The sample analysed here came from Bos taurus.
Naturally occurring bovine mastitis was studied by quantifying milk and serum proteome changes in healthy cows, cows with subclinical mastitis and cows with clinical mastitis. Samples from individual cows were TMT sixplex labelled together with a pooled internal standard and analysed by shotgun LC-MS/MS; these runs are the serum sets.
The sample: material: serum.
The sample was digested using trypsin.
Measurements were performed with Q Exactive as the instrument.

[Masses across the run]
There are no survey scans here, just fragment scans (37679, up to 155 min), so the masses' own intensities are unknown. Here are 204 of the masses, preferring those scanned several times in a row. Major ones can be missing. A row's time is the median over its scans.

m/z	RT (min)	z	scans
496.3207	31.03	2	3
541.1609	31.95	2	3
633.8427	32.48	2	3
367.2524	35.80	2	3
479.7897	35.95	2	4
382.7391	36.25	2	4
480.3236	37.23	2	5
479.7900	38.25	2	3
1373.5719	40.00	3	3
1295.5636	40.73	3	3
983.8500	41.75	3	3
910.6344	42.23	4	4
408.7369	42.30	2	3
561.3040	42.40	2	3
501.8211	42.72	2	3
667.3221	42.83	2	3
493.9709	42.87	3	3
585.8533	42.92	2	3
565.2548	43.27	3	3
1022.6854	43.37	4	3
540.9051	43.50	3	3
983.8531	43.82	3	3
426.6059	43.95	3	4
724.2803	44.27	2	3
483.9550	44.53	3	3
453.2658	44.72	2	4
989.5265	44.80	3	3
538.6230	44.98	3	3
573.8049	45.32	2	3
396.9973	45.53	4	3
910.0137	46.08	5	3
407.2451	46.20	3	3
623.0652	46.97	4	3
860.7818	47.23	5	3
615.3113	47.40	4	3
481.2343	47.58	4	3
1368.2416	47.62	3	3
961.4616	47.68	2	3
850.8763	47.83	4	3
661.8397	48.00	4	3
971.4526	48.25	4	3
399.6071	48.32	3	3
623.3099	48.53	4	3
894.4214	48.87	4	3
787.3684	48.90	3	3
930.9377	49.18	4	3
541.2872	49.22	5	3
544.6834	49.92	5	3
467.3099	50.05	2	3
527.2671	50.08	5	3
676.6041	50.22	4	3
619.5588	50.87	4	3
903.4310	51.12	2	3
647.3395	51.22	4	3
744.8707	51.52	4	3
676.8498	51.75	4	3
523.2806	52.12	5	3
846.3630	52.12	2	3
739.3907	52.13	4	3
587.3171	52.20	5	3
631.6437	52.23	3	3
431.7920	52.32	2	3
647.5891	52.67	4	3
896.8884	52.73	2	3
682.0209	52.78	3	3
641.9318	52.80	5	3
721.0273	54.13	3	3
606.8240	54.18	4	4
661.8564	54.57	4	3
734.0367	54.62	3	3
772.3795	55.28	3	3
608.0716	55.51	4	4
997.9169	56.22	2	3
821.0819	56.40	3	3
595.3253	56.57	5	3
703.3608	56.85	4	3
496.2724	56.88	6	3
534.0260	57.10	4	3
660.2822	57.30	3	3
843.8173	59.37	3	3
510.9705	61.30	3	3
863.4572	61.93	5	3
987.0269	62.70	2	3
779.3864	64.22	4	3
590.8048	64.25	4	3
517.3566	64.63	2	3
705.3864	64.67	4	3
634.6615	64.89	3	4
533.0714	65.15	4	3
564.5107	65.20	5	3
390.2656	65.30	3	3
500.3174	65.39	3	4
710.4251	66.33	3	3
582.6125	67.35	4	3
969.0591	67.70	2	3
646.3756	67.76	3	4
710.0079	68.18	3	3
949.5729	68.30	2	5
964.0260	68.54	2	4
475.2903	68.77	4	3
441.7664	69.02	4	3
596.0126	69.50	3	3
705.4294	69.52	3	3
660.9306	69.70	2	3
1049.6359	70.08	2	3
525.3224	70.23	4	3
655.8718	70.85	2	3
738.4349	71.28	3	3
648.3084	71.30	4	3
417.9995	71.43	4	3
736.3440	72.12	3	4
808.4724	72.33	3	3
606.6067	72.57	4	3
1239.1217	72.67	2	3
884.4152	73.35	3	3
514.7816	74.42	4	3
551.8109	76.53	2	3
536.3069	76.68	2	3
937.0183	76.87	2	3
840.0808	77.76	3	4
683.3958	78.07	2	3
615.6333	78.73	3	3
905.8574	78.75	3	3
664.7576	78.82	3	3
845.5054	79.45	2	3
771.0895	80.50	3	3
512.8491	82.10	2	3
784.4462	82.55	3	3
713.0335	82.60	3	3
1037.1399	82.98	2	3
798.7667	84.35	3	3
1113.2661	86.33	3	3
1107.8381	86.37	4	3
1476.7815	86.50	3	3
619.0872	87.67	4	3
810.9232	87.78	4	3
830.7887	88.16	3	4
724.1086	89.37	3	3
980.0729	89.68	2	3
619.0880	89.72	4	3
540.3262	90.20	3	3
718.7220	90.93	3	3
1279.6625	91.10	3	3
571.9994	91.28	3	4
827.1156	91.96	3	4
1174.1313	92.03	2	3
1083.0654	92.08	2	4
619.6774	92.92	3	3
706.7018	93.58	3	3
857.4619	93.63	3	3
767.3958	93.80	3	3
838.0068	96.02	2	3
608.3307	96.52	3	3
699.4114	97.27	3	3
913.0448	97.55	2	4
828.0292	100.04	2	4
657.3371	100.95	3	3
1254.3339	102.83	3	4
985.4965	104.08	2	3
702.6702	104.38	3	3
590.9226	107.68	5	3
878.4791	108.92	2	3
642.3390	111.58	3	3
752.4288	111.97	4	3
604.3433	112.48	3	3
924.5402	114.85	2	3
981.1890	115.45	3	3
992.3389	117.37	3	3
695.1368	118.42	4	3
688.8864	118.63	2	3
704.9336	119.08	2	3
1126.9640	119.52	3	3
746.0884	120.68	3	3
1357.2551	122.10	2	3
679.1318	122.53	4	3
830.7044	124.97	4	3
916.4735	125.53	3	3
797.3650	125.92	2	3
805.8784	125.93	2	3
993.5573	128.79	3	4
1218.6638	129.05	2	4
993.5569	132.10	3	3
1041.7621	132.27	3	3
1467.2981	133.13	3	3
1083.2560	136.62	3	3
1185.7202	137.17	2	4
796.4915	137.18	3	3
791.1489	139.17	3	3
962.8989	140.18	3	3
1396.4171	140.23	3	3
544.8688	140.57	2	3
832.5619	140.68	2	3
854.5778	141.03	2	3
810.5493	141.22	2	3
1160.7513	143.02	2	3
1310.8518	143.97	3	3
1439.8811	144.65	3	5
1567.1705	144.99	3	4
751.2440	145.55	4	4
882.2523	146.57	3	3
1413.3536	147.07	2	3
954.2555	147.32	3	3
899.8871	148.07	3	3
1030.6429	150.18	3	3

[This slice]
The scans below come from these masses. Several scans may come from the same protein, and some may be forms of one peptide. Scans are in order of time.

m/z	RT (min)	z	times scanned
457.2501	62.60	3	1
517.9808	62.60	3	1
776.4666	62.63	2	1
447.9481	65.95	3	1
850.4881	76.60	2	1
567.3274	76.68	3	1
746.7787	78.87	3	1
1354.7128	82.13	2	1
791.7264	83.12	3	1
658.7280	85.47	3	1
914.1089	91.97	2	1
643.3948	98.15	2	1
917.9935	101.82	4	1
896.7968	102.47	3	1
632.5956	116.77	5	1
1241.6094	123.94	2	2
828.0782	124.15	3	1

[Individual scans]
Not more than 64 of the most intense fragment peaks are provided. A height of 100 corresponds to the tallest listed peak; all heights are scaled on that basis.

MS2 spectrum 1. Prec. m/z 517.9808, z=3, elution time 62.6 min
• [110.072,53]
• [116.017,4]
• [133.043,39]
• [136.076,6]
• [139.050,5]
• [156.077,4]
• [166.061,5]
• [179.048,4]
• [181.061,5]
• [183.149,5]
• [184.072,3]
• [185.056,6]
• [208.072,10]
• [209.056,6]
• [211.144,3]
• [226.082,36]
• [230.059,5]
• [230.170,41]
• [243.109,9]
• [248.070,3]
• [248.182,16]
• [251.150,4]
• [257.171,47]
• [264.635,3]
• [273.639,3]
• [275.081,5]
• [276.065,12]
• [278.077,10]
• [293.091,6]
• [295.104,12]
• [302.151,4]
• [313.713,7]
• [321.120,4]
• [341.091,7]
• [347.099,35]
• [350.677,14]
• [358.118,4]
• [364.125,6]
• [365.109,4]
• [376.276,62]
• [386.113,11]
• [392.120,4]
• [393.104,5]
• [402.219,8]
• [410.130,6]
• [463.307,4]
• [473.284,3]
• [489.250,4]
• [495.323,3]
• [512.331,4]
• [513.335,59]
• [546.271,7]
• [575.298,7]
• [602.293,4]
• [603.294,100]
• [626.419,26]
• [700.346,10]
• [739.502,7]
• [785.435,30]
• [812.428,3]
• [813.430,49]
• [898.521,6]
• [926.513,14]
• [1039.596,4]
Matched peaks: y1+ 376.28 | y2+ 513.34 | y2++ 257.17 | y3+ 626.42 | y3++ 313.71 | y4+ 739.50 | b2+ 402.22 | b3+ 489.25 | b4+ 546.27 | b5+ 603.29 | b6+ 700.35 | b7+ 813.43 | b8+ 926.51 | b9+ 1039.60 | y7-NH3++ 495.32 | a5+ 575.30 | a7+ 785.44 | a8+ 898.52 | PL-CO internal 183.15 | PL internal 211.14 | IH internal 251.15 | imm. H 110.07 | cleaved tag 230.17
Best candidate: [TMT6plex]-GDSGGPLIIHK[TMT6plex] (prob. 0.99)

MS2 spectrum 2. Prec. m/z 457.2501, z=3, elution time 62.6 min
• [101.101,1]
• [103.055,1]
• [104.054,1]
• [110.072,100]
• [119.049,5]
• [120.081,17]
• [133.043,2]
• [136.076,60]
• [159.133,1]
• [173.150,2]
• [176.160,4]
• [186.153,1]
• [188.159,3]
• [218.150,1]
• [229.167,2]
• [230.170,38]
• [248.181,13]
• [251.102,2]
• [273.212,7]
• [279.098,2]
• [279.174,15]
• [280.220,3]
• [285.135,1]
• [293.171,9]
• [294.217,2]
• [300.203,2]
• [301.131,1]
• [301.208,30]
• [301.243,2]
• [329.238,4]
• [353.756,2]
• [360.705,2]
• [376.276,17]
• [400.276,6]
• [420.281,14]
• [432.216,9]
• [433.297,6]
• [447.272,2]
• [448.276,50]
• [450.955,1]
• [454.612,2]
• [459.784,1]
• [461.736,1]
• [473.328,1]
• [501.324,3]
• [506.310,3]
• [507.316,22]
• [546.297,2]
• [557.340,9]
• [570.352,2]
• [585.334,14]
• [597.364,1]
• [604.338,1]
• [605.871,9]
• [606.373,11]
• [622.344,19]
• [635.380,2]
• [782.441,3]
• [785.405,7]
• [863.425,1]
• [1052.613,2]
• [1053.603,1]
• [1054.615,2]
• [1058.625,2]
Matched peaks: y1+ 376.28 | y2+ 507.32 | y3+ 622.34 | y4+ 785.41 | y5++ 461.74 | b1+ 301.21 | b2+ 448.28 | b3+ 585.33 | b3++ 293.17 | b5+ 863.43 | b5++ 432.22 | y3-H2O+ 604.34 | a1+ 273.21 | a2+ 420.28 | a3+ 557.34 | YD-CO internal 251.10 | YD internal 279.10 | FH internal 285.14 | HY internal 301.13 | imm. M 104.05 | imm. H 110.07 | imm. F 120.08 | imm. Y 136.08 | cleaved tag 230.17
Best candidate: [TMT6plex]-AFHYDMK[TMT6plex] (prob. 0.99)

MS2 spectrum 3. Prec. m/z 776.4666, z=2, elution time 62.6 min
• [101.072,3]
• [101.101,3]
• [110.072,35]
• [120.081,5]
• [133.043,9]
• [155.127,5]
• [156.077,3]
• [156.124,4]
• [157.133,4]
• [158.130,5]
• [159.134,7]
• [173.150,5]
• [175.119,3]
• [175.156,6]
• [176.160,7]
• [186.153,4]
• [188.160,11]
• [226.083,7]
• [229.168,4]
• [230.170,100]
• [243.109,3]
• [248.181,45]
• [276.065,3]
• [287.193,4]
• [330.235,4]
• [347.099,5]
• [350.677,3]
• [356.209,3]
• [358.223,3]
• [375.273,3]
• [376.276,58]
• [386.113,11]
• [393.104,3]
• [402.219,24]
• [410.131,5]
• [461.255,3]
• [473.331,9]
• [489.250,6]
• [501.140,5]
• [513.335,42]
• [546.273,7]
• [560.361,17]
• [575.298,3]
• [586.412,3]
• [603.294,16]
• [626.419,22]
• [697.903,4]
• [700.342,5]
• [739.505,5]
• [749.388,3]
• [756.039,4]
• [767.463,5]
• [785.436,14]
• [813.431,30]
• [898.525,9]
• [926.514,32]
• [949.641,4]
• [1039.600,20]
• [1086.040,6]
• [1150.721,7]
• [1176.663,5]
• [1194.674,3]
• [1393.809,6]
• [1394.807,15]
The same neutral mass as scan 1, at another charge and at about the same time. Shared peaks include that scan's b6+, b7+, b8+, b9+, y1+, y2+, y3+ and y4+.
Matched peaks: y1+ 376.28 | y2+ 513.34 | y3+ 626.42 | y4+ 739.51 | y6+ 949.64 | y9+ 1150.72 | b1+ 287.19 | b2+ 402.22 | b3+ 489.25 | b4+ 546.27 | b5+ 603.29 | b6+ 700.34 | b7+ 813.43 | b8+ 926.51 | b9+ 1039.60 | b10+ 1176.66 | a3+ 461.26 | a5+ 575.30 | a7+ 785.44 | a8+ 898.53 | p-H2O++ 767.46 | imm. H 110.07 | cleaved tag 230.17
Best candidate: [TMT6plex]-GDSGGPLIIHK[TMT6plex] (prob. 0.99)

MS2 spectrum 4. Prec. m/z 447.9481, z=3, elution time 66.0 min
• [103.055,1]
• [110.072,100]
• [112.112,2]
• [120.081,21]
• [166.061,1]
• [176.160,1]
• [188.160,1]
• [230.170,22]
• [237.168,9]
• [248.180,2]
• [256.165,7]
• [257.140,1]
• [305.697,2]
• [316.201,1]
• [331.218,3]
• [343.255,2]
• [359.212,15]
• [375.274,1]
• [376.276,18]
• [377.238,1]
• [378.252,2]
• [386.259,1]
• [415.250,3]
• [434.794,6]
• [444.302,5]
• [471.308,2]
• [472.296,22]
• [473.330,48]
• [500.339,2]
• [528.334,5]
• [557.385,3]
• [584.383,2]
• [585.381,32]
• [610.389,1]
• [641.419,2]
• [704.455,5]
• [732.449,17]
Matched peaks: y1+ 376.28 | y2+ 473.33 | y2++ 237.17 | y3+ 610.39 | y3++ 305.70 | b1+ 359.21 | b2+ 472.30 | b3+ 585.38 | b4+ 732.45 | a1+ 331.22 | a2+ 444.30 | a3+ 557.39 | a4+ 704.46 | imm. H 110.07 | imm. F 120.08 | cleaved tag 230.17
Best candidate: [TMT6plex]-EILFHPK[TMT6plex] (prob. 0.99)

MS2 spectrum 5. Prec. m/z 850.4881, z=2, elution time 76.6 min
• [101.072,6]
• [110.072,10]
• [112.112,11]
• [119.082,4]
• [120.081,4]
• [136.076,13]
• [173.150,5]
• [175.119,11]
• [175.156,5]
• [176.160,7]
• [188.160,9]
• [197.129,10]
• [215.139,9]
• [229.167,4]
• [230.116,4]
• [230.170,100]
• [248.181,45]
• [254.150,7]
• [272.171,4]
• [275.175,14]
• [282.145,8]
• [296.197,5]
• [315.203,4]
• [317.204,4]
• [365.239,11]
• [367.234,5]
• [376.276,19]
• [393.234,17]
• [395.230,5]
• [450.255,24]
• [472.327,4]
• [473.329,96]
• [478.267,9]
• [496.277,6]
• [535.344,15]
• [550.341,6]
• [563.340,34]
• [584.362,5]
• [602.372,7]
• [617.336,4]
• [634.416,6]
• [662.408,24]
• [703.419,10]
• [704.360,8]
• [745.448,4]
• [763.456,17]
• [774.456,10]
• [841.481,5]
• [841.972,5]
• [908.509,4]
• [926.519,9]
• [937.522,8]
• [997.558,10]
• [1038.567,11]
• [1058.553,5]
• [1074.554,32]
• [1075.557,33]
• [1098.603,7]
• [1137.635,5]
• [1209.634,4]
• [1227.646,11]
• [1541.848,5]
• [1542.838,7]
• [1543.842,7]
Matched peaks: y1+ 376.28 | y2+ 473.33 | y3+ 602.37 | y4+ 703.42 | y5+ 774.46 | y6+ 937.52 | y7+ 1038.57 | y8+ 1137.64 | b1+ 393.23 | b2+ 450.26 | b3+ 563.34 | b4+ 662.41 | b5+ 763.46 | b6+ 926.52 | b7+ 997.56 | b8+ 1098.60 | b9+ 1227.65 | y3-H2O+ 584.36 | b5-H2O+ 745.45 | b6-H2O+ 908.51 | b9-H2O+ 1209.63 | a1+ 365.24 | a3+ 535.34 | a4+ 634.42 | p-H2O++ 841.48 | p-NH3++ 841.97 | imm. Y 136.08 | cleaved tag 230.17
Best candidate: [TMT6plex]-YGLVTYATEPK[TMT6plex] (prob. 0.99)

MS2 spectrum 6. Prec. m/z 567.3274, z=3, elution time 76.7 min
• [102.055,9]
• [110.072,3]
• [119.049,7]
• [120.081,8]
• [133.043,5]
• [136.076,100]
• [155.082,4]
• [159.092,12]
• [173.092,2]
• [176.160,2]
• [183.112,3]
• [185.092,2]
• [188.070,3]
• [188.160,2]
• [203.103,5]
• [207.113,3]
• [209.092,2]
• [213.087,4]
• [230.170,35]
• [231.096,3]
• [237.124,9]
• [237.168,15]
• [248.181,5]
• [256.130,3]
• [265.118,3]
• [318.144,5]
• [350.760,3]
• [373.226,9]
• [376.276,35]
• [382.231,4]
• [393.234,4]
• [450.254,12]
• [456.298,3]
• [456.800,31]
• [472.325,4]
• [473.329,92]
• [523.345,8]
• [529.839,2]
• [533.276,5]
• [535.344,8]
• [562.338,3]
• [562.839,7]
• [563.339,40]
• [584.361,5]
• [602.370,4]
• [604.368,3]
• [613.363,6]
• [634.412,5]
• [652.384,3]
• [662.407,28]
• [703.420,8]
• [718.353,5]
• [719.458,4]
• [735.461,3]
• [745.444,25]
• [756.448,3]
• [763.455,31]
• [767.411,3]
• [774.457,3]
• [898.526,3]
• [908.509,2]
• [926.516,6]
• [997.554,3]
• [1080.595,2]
Same neutral mass as scan 5, at another charge and at about the same time. The peaks in common include that scan's b5+, b6+, b7+, y1+, y2+, y3+, y4+ and y5+.
Matched peaks: y1+ 376.28 | y2+ 473.33 | y2++ 237.17 | y3+ 602.37 | y4+ 703.42 | y5+ 774.46 | b1+ 393.23 | b2+ 450.25 | b3+ 563.34 | b4+ 662.41 | b5+ 763.46 | b6+ 926.52 | b7+ 997.55 | y2-NH3+ 456.30 | y3-H2O+ 584.36 | y5-H2O+ 756.45 | b5-H2O+ 745.44 | b6-H2O+ 908.51 | b8-H2O+ 1080.60 | a3+ 535.34 | a4+ 634.41 | a5+ 735.46 | a6+ 898.53 | AT-H2O internal 155.08 | AT internal 173.09 | TE-CO internal 203.10 | TE-H2O internal 213.09 | TE internal 231.10 | TY-CO internal 237.12 | TY internal 265.12 | imm. E 102.06 | imm. Y 136.08 | cleaved tag 230.17
Best candidate: [TMT6plex]-YGLVTYATEPK[TMT6plex] (prob. 0.99)

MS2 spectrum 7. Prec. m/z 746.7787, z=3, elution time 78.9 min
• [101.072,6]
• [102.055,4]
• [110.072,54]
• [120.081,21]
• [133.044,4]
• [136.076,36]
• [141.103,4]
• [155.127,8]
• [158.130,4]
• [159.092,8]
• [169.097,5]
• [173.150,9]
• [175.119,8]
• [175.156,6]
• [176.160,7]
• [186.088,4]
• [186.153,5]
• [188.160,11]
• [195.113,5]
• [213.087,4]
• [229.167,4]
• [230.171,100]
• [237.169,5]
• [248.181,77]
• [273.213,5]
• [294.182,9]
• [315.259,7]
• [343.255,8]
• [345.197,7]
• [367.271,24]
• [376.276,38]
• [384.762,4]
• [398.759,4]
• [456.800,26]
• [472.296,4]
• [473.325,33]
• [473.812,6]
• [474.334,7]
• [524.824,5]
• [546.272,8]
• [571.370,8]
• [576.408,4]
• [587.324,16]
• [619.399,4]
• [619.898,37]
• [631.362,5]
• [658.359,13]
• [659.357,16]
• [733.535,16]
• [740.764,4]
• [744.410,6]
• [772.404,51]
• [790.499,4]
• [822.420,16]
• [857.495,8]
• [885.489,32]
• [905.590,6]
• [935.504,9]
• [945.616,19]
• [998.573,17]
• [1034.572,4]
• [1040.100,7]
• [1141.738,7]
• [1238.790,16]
Matched peaks: y1+ 376.28 | y2+ 733.54 | y2++ 367.27 | y4+ 905.59 | b1+ 345.20 | b3+ 546.27 | b4+ 659.36 | b5+ 822.42 | b6+ 935.50 | b7+ 1034.57 | a4+ 631.36 | p-NH3+++ 740.76 | imm. Y 136.08 | cleaved tag 230.17
Best candidate: [TMT6plex]-DNSIYIVANIGDK[TMT6plex]K[TMT6plex] as its M+1 isotope (prob. 0.98)

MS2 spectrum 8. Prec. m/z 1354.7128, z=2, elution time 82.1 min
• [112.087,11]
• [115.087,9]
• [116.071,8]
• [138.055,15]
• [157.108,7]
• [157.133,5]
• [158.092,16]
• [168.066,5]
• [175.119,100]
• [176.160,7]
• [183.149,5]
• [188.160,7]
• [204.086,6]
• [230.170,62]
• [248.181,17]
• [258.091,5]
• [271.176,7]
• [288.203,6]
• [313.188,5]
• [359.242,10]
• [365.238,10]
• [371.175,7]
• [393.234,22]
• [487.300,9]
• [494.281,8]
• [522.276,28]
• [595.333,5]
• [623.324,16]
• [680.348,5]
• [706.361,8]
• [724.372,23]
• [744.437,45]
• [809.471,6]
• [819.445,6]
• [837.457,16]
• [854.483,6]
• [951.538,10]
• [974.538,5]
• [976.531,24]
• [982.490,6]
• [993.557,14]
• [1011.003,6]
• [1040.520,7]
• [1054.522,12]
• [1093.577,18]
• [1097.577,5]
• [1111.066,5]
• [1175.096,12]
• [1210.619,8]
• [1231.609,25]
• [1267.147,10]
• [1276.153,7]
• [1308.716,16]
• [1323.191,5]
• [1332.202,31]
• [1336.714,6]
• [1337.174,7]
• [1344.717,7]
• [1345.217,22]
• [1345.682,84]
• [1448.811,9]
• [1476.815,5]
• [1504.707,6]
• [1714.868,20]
Matched peaks: y1+ 175.12 | y2+ 288.20 | y3+ 359.24 | y4+ 487.30 | y7+ 744.44 | y9+ 974.54 | y11+ 1231.61 | y15+ 1714.87 | y19++ 1093.58 | b1+ 393.23 | b2+ 522.28 | b3+ 623.32 | b4+ 724.37 | b5+ 837.46 | b6+ 993.56 | b10+ 1476.82 | b14++ 982.49 | b15++ 1011.00 | b16++ 1054.52 | b17++ 1111.07 | b18++ 1175.10 | b19++ 1210.62 | b20++ 1267.15 | y1-H2O+ 157.11 | y1-NH3+ 158.09 | y2-NH3+ 271.18 | b4-H2O+ 706.36 | b5-H2O+ 819.45 | b6-NH3+ 976.53 | a1+ 365.24 | a2+ 494.28 | a3+ 595.33 | a10+ 1448.81 | p-H2O++ 1345.22 | PC[Carbamidomethyl] internal 258.09 | IQA internal 313.19 | PIC[Carbamidomethyl] internal 371.18 | imm. R-NH3 112.09 | cleaved tag 230.17
Best candidate: [TMT6plex]-YETTIRPIC[Carbamidomethyl]LPC[Carbamidomethyl]TEGSIQALR as its M+1 isotope (prob. 0.99)

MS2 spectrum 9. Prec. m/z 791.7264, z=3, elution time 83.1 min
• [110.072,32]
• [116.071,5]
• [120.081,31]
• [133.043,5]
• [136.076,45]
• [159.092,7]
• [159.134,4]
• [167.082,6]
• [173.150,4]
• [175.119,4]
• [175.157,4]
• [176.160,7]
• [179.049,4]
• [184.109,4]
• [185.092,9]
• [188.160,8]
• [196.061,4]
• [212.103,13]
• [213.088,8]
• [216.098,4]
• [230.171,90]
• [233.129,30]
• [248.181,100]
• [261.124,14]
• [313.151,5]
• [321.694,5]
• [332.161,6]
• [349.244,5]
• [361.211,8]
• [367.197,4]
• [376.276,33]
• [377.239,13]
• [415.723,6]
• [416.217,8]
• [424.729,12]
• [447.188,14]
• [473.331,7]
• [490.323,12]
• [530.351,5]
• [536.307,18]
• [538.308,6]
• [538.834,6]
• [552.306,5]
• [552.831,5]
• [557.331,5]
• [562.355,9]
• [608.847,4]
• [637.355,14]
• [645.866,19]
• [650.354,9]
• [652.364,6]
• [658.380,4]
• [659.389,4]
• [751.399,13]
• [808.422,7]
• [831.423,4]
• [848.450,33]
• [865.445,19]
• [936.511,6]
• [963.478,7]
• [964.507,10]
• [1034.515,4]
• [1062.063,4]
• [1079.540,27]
Matched peaks: y1+ 376.28 | y2+ 536.31 | y3+ 637.36 | y5+ 848.45 | y5++ 424.73 | y6+ 963.48 | y7+ 1034.52 | b1+ 377.24 | b2+ 490.32 | b3+ 650.35 | b4+ 751.40 | b5+ 808.42 | b6+ 865.45 | b7+ 964.51 | b8+ 1079.54 | y4-H2O++ 367.20 | y5-NH3+ 831.42 | y5-H2O++ 415.72 | y5-NH3++ 416.22 | a1+ 349.24 | PN-CO internal 184.11 | DP-CO internal 185.09 | PN internal 212.10 | DP internal 213.09 | NT internal 216.10 | PY-CO internal 233.13 | PY internal 261.12 | PNT internal 313.15 | PYA internal 332.16 | DPYA internal 447.19 | imm. F 120.08 | imm. C(cam) 133.04 | imm. Y 136.08 | cleaved tag 230.17
Best candidate: [TMT6plex]-FLC[Carbamidomethyl]TGGVDPYADPNTC[Carbamidomethyl]K[TMT6plex] (prob. 0.99)

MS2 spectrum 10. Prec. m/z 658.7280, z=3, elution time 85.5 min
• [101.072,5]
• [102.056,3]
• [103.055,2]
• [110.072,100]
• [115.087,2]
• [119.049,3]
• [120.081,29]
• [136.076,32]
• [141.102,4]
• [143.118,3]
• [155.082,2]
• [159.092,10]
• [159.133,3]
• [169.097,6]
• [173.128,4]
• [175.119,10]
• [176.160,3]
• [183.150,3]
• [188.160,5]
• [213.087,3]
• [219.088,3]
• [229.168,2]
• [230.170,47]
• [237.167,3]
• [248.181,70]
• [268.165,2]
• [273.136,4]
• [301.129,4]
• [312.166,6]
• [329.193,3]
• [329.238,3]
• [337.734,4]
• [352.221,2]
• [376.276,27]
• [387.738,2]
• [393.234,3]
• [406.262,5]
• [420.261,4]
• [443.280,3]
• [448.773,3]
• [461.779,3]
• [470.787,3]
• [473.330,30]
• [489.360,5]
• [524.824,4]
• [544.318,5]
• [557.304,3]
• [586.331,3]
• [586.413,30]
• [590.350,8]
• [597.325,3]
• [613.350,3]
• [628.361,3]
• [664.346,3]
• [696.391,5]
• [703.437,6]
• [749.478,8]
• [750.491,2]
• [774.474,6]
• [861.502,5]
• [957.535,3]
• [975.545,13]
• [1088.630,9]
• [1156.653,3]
Matched peaks: y1+ 376.28 | y2+ 489.36 | y3+ 586.41 | y4+ 749.48 | b1+ 329.24 | b2+ 443.28 | b3+ 590.35 | b4+ 703.44 | b5+ 774.47 | b6+ 861.50 | b7+ 975.55 | b8+ 1088.63 | b9++ 613.35 | b7-H2O+ 957.54 | HY-CO internal 273.14 | HY internal 301.13 | imm. H 110.07 | imm. F 120.08 | imm. Y 136.08 | cleaved tag 230.17
Best candidate: [TMT6plex]-VNFLASNLHYPLK[TMT6plex] (prob. 0.90)

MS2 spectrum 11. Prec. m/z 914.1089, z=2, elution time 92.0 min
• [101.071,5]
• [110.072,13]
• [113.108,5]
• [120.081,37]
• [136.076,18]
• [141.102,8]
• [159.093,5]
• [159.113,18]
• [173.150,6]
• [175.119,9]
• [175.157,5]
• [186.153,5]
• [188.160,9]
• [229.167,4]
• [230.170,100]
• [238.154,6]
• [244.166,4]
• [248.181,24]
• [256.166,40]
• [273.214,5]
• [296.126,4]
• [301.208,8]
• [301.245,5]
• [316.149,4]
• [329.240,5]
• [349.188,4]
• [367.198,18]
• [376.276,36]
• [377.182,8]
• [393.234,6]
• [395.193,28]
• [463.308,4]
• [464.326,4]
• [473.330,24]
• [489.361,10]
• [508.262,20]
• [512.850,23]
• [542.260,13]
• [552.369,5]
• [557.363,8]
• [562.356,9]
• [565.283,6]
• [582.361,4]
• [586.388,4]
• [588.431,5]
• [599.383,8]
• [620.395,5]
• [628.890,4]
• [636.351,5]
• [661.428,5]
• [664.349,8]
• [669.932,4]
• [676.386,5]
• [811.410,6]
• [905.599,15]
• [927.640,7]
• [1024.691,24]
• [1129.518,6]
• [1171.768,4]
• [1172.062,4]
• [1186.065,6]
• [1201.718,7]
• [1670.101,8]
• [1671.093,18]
Matched peaks: y1+ 376.28 | y2+ 489.36 | y3+ 588.43 | b1+ 329.24 | b3+ 599.38 | b9++ 620.40 | b10++ 669.93 | b3-NH3+ 582.36 | a1+ 301.25 | p-NH3++ 905.60 | imm. F 120.08 | cleaved tag 230.17
Best candidate: [TMT6plex]-VNRPFLIAVVLK[TMT6plex] (prob. 0.90)

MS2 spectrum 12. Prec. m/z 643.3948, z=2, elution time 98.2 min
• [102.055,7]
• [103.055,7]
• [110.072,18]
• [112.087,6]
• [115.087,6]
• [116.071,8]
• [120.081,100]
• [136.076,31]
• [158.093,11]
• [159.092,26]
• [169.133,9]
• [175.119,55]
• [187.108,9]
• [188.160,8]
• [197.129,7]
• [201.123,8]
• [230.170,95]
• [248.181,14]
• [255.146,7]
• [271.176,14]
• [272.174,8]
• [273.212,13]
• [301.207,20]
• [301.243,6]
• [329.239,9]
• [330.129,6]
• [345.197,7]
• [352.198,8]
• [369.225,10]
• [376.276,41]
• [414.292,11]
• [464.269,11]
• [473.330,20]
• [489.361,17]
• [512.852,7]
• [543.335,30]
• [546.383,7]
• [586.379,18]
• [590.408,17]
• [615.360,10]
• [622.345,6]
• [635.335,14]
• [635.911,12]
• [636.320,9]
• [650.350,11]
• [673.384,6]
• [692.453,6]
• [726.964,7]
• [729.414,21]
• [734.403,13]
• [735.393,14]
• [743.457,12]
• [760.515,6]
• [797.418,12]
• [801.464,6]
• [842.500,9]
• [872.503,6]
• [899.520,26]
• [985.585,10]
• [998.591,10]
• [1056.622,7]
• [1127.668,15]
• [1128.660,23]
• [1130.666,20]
Matched peaks: y1+ 175.12 | y6+ 743.46 | y7+ 872.50 | y8+ 985.59 | b1+ 301.21 | b2+ 414.29 | b3+ 543.34 | b4+ 729.41 | b5+ 842.50 | b6+ 899.52 | b7+ 998.59 | y1-NH3+ 158.09 | y2-NH3+ 271.18 | a1+ 273.21 | imm. E 102.06 | imm. R-NH3 112.09 | imm. W 159.09 | cleaved tag 230.17
Best candidate: [TMT6plex]-ALEWLGVIR (prob. 0.75)

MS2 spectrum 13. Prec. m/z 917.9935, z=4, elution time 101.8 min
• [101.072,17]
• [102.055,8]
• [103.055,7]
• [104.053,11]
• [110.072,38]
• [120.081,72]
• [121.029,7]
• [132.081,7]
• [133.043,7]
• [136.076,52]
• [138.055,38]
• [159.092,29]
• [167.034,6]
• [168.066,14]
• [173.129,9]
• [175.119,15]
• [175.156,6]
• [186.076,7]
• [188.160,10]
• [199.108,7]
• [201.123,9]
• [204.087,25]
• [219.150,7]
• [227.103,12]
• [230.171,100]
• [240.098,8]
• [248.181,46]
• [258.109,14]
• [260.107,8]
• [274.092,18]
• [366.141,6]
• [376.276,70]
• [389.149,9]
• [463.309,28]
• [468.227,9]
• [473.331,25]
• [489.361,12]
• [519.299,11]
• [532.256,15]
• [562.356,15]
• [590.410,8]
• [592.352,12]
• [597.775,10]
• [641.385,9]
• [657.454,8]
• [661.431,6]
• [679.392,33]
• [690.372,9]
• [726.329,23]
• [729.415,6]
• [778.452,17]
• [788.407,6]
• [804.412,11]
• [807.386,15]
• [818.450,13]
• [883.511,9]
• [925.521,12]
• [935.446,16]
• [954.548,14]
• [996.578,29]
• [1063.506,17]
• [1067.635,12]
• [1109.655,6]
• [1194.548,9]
Matched peaks: y1+ 376.28 | y2+ 463.31 | y3+ 592.35 | y5+ 778.45 | y6+ 925.52 | y14++ 996.58 | b3+ 519.30 | b5+ 807.39 | b6+ 935.45 | b7+ 1063.51 | b8+ 1194.55 | MQE internal 389.15 | PAK[TMT6plex]D internal 641.39 | PAK[TMT6plex]DIE internal 883.51 | imm. Q 101.07 | imm. E 102.06 | imm. M 104.05 | imm. F 120.08 | imm. C(cam) 133.04 | cleaved tag 230.17
Best candidate: [TMT6plex]-STTC[Carbamidomethyl]QQQMQELLPAK[TMT6plex]DIEALFVSESK[TMT6plex] (prob. 0.99)

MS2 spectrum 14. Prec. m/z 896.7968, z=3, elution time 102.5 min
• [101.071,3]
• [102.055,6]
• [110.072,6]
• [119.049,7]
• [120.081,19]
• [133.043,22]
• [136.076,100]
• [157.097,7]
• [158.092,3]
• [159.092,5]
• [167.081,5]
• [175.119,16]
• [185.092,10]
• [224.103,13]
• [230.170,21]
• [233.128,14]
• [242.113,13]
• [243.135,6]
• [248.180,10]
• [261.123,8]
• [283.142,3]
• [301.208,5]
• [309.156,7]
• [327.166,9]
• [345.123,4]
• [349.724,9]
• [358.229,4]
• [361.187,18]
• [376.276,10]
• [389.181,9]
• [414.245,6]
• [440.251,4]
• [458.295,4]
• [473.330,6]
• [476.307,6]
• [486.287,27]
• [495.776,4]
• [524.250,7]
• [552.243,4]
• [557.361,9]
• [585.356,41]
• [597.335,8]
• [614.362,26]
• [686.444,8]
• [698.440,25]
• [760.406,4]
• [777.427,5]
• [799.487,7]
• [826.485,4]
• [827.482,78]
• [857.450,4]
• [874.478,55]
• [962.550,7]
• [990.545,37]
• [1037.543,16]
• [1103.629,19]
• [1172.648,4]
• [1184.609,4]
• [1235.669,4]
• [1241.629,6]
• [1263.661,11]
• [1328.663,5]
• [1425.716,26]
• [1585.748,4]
Matched peaks: y1+ 175.12 | y5+ 614.36 | y6+ 777.43 | y7+ 874.48 | y8+ 1037.54 | y9+ 1184.61 | y10+ 1241.63 | y11+ 1328.66 | y12+ 1425.72 | y13+ 1585.75 | b1+ 301.21 | b2+ 358.23 | b3+ 486.29 | b4+ 585.36 | b5+ 698.44 | b6+ 827.48 | b7+ 990.55 | b8+ 1103.63 | b9+ 1263.66 | y1-NH3+ 158.09 | y5-NH3+ 597.34 | y6-NH3+ 760.41 | y7-NH3+ 857.45 | a3+ 458.30 | a4+ 557.36 | a6+ 799.49 | a7+ 962.55 | a9+ 1235.67 | PS-CO internal 157.10 | PS-H2O internal 167.08 | PS internal 185.09 | PSG-H2O internal 224.10 | YP-CO internal 233.13 | PSG internal 242.11 | LE internal 243.14 | YP internal 261.12 | PTQ-H2O internal 309.16 | PTQ internal 327.17 | C[Carbamidomethyl]PS internal 345.12 | PSGF internal 389.18 | PTQI internal 440.25 | PSGFY internal 552.24 | imm. Q 101.07 | imm. E 102.06 | imm. F 120.08 | imm. C(cam) 133.04 | imm. Y 136.08 | cleaved tag 230.17
Best candidate: [TMT6plex]-AGQVLEYLC[Carbamidomethyl]PSGFYPYPTQIR (prob. 0.99)

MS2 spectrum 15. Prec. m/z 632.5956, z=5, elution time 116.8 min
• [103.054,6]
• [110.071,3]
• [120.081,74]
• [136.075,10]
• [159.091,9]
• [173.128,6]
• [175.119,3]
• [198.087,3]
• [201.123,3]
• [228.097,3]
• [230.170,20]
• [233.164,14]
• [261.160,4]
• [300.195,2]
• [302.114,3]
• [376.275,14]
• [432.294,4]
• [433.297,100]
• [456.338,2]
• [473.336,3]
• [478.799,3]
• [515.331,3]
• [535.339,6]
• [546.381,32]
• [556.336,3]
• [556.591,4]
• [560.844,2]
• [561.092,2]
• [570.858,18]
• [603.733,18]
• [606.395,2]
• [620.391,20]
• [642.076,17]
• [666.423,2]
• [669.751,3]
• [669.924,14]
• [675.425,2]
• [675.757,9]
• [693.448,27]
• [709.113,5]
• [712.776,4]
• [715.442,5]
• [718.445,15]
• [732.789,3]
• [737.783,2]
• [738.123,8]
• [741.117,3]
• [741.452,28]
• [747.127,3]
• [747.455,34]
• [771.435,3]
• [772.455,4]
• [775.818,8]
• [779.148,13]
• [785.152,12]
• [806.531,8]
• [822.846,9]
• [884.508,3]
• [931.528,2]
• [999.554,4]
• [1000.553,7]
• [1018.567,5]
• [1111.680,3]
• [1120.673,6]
Compared with scan 11, the neutral mass is about 1331.74 Da heavier. The peaks in common include that scan's b9++, b10++ and y1+.
Matched peaks: y1+ 376.28 | y2+ 433.30 | y3+ 546.38 | y4+ 693.45 | y5+ 806.53 | b3++ 300.20 | b6++ 478.80 | b7++ 535.34 | b8++ 570.86 | b9++ 620.39 | b10++ 669.92 | b12+++ 603.73 | b13+++ 642.08 | b14+++ 675.76 | b15+++ 718.45 | b16++ 1120.67 | b16+++ 747.46 | b17+++ 785.15 | b18+++ 822.85 | b16-H2O++ 1111.68 | SI-CO internal 173.13 | SI internal 201.12 | FL-CO internal 233.16 | FL internal 261.16 | imm. F 120.08 | cleaved tag 230.17
Best candidate: [TMT6plex]-VNRPFLIAVVLK[TMT6plex]DTQSIIFLGK[TMT6plex] (prob. 0.90)

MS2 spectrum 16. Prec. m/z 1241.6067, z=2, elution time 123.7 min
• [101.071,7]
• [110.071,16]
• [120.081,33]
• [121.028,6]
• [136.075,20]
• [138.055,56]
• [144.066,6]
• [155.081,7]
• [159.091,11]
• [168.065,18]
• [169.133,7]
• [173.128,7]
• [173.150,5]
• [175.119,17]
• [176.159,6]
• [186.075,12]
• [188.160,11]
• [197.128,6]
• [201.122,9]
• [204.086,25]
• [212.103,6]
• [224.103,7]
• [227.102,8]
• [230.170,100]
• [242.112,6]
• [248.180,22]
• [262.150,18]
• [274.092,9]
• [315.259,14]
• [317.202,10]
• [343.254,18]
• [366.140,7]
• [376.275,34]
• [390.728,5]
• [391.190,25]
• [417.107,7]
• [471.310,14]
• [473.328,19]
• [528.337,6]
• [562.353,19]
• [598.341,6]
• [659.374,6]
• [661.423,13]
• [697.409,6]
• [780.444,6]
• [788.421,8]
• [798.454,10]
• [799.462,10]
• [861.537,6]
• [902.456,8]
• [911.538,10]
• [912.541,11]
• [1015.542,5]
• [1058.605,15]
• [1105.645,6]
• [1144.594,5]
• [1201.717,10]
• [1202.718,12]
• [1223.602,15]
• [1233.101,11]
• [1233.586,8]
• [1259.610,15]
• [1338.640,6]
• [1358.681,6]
Matched peaks: y1+ 175.12 | y2+ 262.15 | y3+ 391.19 | y10+ 1223.60 | y11+ 1338.64 | b1+ 343.25 | b2+ 471.31 | b3+ 528.34 | b4+ 659.37 | b5+ 788.42 | b6+ 902.46 | b7+ 1015.54 | b8+ 1144.59 | b9+ 1259.61 | b10+ 1358.68 | a1+ 315.26 | p-NH3++ 1233.10 | imm. Q 101.07 | imm. F 120.08 | cleaved tag 230.17
Best candidate: [TMT6plex]-LQGMENLEDVFVQMLDESR (prob. 0.99)

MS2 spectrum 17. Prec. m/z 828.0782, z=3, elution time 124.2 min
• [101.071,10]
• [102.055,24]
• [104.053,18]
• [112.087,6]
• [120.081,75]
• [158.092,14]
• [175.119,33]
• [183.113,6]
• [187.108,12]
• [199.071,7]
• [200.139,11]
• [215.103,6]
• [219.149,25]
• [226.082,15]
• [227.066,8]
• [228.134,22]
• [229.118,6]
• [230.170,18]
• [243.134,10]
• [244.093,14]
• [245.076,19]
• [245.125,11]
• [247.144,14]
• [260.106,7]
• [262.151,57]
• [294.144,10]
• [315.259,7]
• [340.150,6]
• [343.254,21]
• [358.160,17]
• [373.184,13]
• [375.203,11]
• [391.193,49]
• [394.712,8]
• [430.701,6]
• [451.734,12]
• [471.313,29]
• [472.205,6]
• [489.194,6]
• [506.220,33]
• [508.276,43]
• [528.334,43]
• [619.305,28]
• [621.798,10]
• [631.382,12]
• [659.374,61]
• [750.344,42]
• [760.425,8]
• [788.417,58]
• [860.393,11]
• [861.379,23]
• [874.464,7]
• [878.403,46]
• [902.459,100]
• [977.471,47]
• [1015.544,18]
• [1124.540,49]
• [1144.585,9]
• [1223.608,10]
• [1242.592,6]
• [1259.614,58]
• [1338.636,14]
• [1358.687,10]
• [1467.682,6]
The same neutral mass as scan 16, in a different charge state and at about the same time. The peaks in common include scan 16's b8+, b9+, b10+, y1+, y2+, y3+, y10+ and y11+.
Matched peaks: y1+ 175.12 | y2+ 262.15 | y3+ 391.19 | y4+ 506.22 | y5+ 619.31 | y6+ 750.34 | y7+ 878.40 | y8+ 977.47 | y9+ 1124.54 | y10+ 1223.61 | y11+ 1338.64 | y12+ 1467.68 | b1+ 343.25 | b2+ 471.31 | b3+ 528.33 | b4+ 659.37 | b5+ 788.42 | b6+ 902.46 | b7+ 1015.54 | b8+ 1144.59 | b9+ 1259.61 | b10+ 1358.69 | y1-NH3+ 158.09 | y2-NH3+ 245.13 | y3-H2O+ 373.18 | y4-NH3+ 489.19 | y7-H2O+ 860.39 | y7-NH3+ 861.38 | y7-H2O++ 430.70 | b9-NH3+ 1242.59 | a1+ 315.26 | a4+ 631.38 | a5+ 760.43 | a6+ 874.46 | DV-CO internal 187.11 | NL-CO internal 200.14 | DV internal 215.10 | VF-CO internal 219.15 | EN-H2O internal 226.08 | ED-H2O internal 227.07 | NL internal 228.13 | LD internal 229.12 | LE internal 243.13 | EN internal 244.09 | ED internal 245.08 | VF internal 247.14 | QM internal 260.11 | LED-H2O internal 340.15 | LED internal 358.16 | FVQ internal 375.20 | NLED internal 472.21 | imm. Q 101.07 | imm. E 102.06 | imm. M 104.05 | imm. R-NH3 112.09 | imm. F 120.08 | cleaved tag 230.17
Best candidate: [TMT6plex]-LQGMENLEDVFVQMLDESR (prob. 0.99)

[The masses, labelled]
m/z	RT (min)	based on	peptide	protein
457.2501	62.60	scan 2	[TMT6plex]-AFHYDMK[TMT6plex]	VNN1
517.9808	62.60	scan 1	[TMT6plex]-GDSGGPLIIHK[TMT6plex]	CFB
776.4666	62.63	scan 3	[TMT6plex]-GDSGGPLIIHK[TMT6plex]	CFB
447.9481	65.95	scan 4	[TMT6plex]-EILFHPK[TMT6plex]	CFB
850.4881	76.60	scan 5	[TMT6plex]-YGLVTYATEPK[TMT6plex]	CFB
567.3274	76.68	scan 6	[TMT6plex]-YGLVTYATEPK[TMT6plex]	CFB
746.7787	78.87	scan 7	[TMT6plex]-DNSIYIVANIGDK[TMT6plex]K[TMT6plex] as its M+1 isotope	VNN1
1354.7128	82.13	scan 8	[TMT6plex]-YETTIRPIC[Carbamidomethyl]LPC[Carbamidomethyl]TEGSIQALR as its M+1 isotope	CFB
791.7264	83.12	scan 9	[TMT6plex]-FLC[Carbamidomethyl]TGGVDPYADPNTC[Carbamidomethyl]K[TMT6plex]	CFB
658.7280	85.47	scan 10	[TMT6plex]-VNFLASNLHYPLK[TMT6plex]	VNN1
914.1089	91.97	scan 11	[TMT6plex]-VNRPFLIAVVLK[TMT6plex]	SERPINA3-2 (or a close relative)
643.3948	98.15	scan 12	[TMT6plex]-ALEWLGVIR (uncertain)	-
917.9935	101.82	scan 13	[TMT6plex]-STTC[Carbamidomethyl]QQQMQELLPAK[TMT6plex]DIEALFVSESK[TMT6plex]	CFB
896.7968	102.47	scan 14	[TMT6plex]-AGQVLEYLC[Carbamidomethyl]PSGFYPYPTQIR	CFB
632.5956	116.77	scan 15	[TMT6plex]-VNRPFLIAVVLK[TMT6plex]DTQSIIFLGK[TMT6plex]	SERPINA3-2 (or a close relative)
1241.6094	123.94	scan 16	[TMT6plex]-LQGMENLEDVFVQMLDESR	CFB
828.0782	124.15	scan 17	[TMT6plex]-LQGMENLEDVFVQMLDESR	CFB

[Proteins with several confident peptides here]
- Scans 1, 3, 4, 5, 6, 8, 9, 13, 14, 16 and 17: 8 peptides of Complement factor B (CFB, P81187). These scans cover residues 54-74, 309-319, 455-473, 552-558, 588-608, 612-637 and 680-707 of its 761 residues.
- Scans 2, 7 and 10: 3 peptides of Pantetheinase (VNN1, Q58CQ9). These scans cover residues 131-144, 261-273 and 288-294 of its 510 residues.
- Scans 11 and 15: 2 peptides of Serpin A3-2 (SERPINA3-2, A2I7M9). These scans cover residues 383-404 of its 411 residues. Each could also come from a close relative.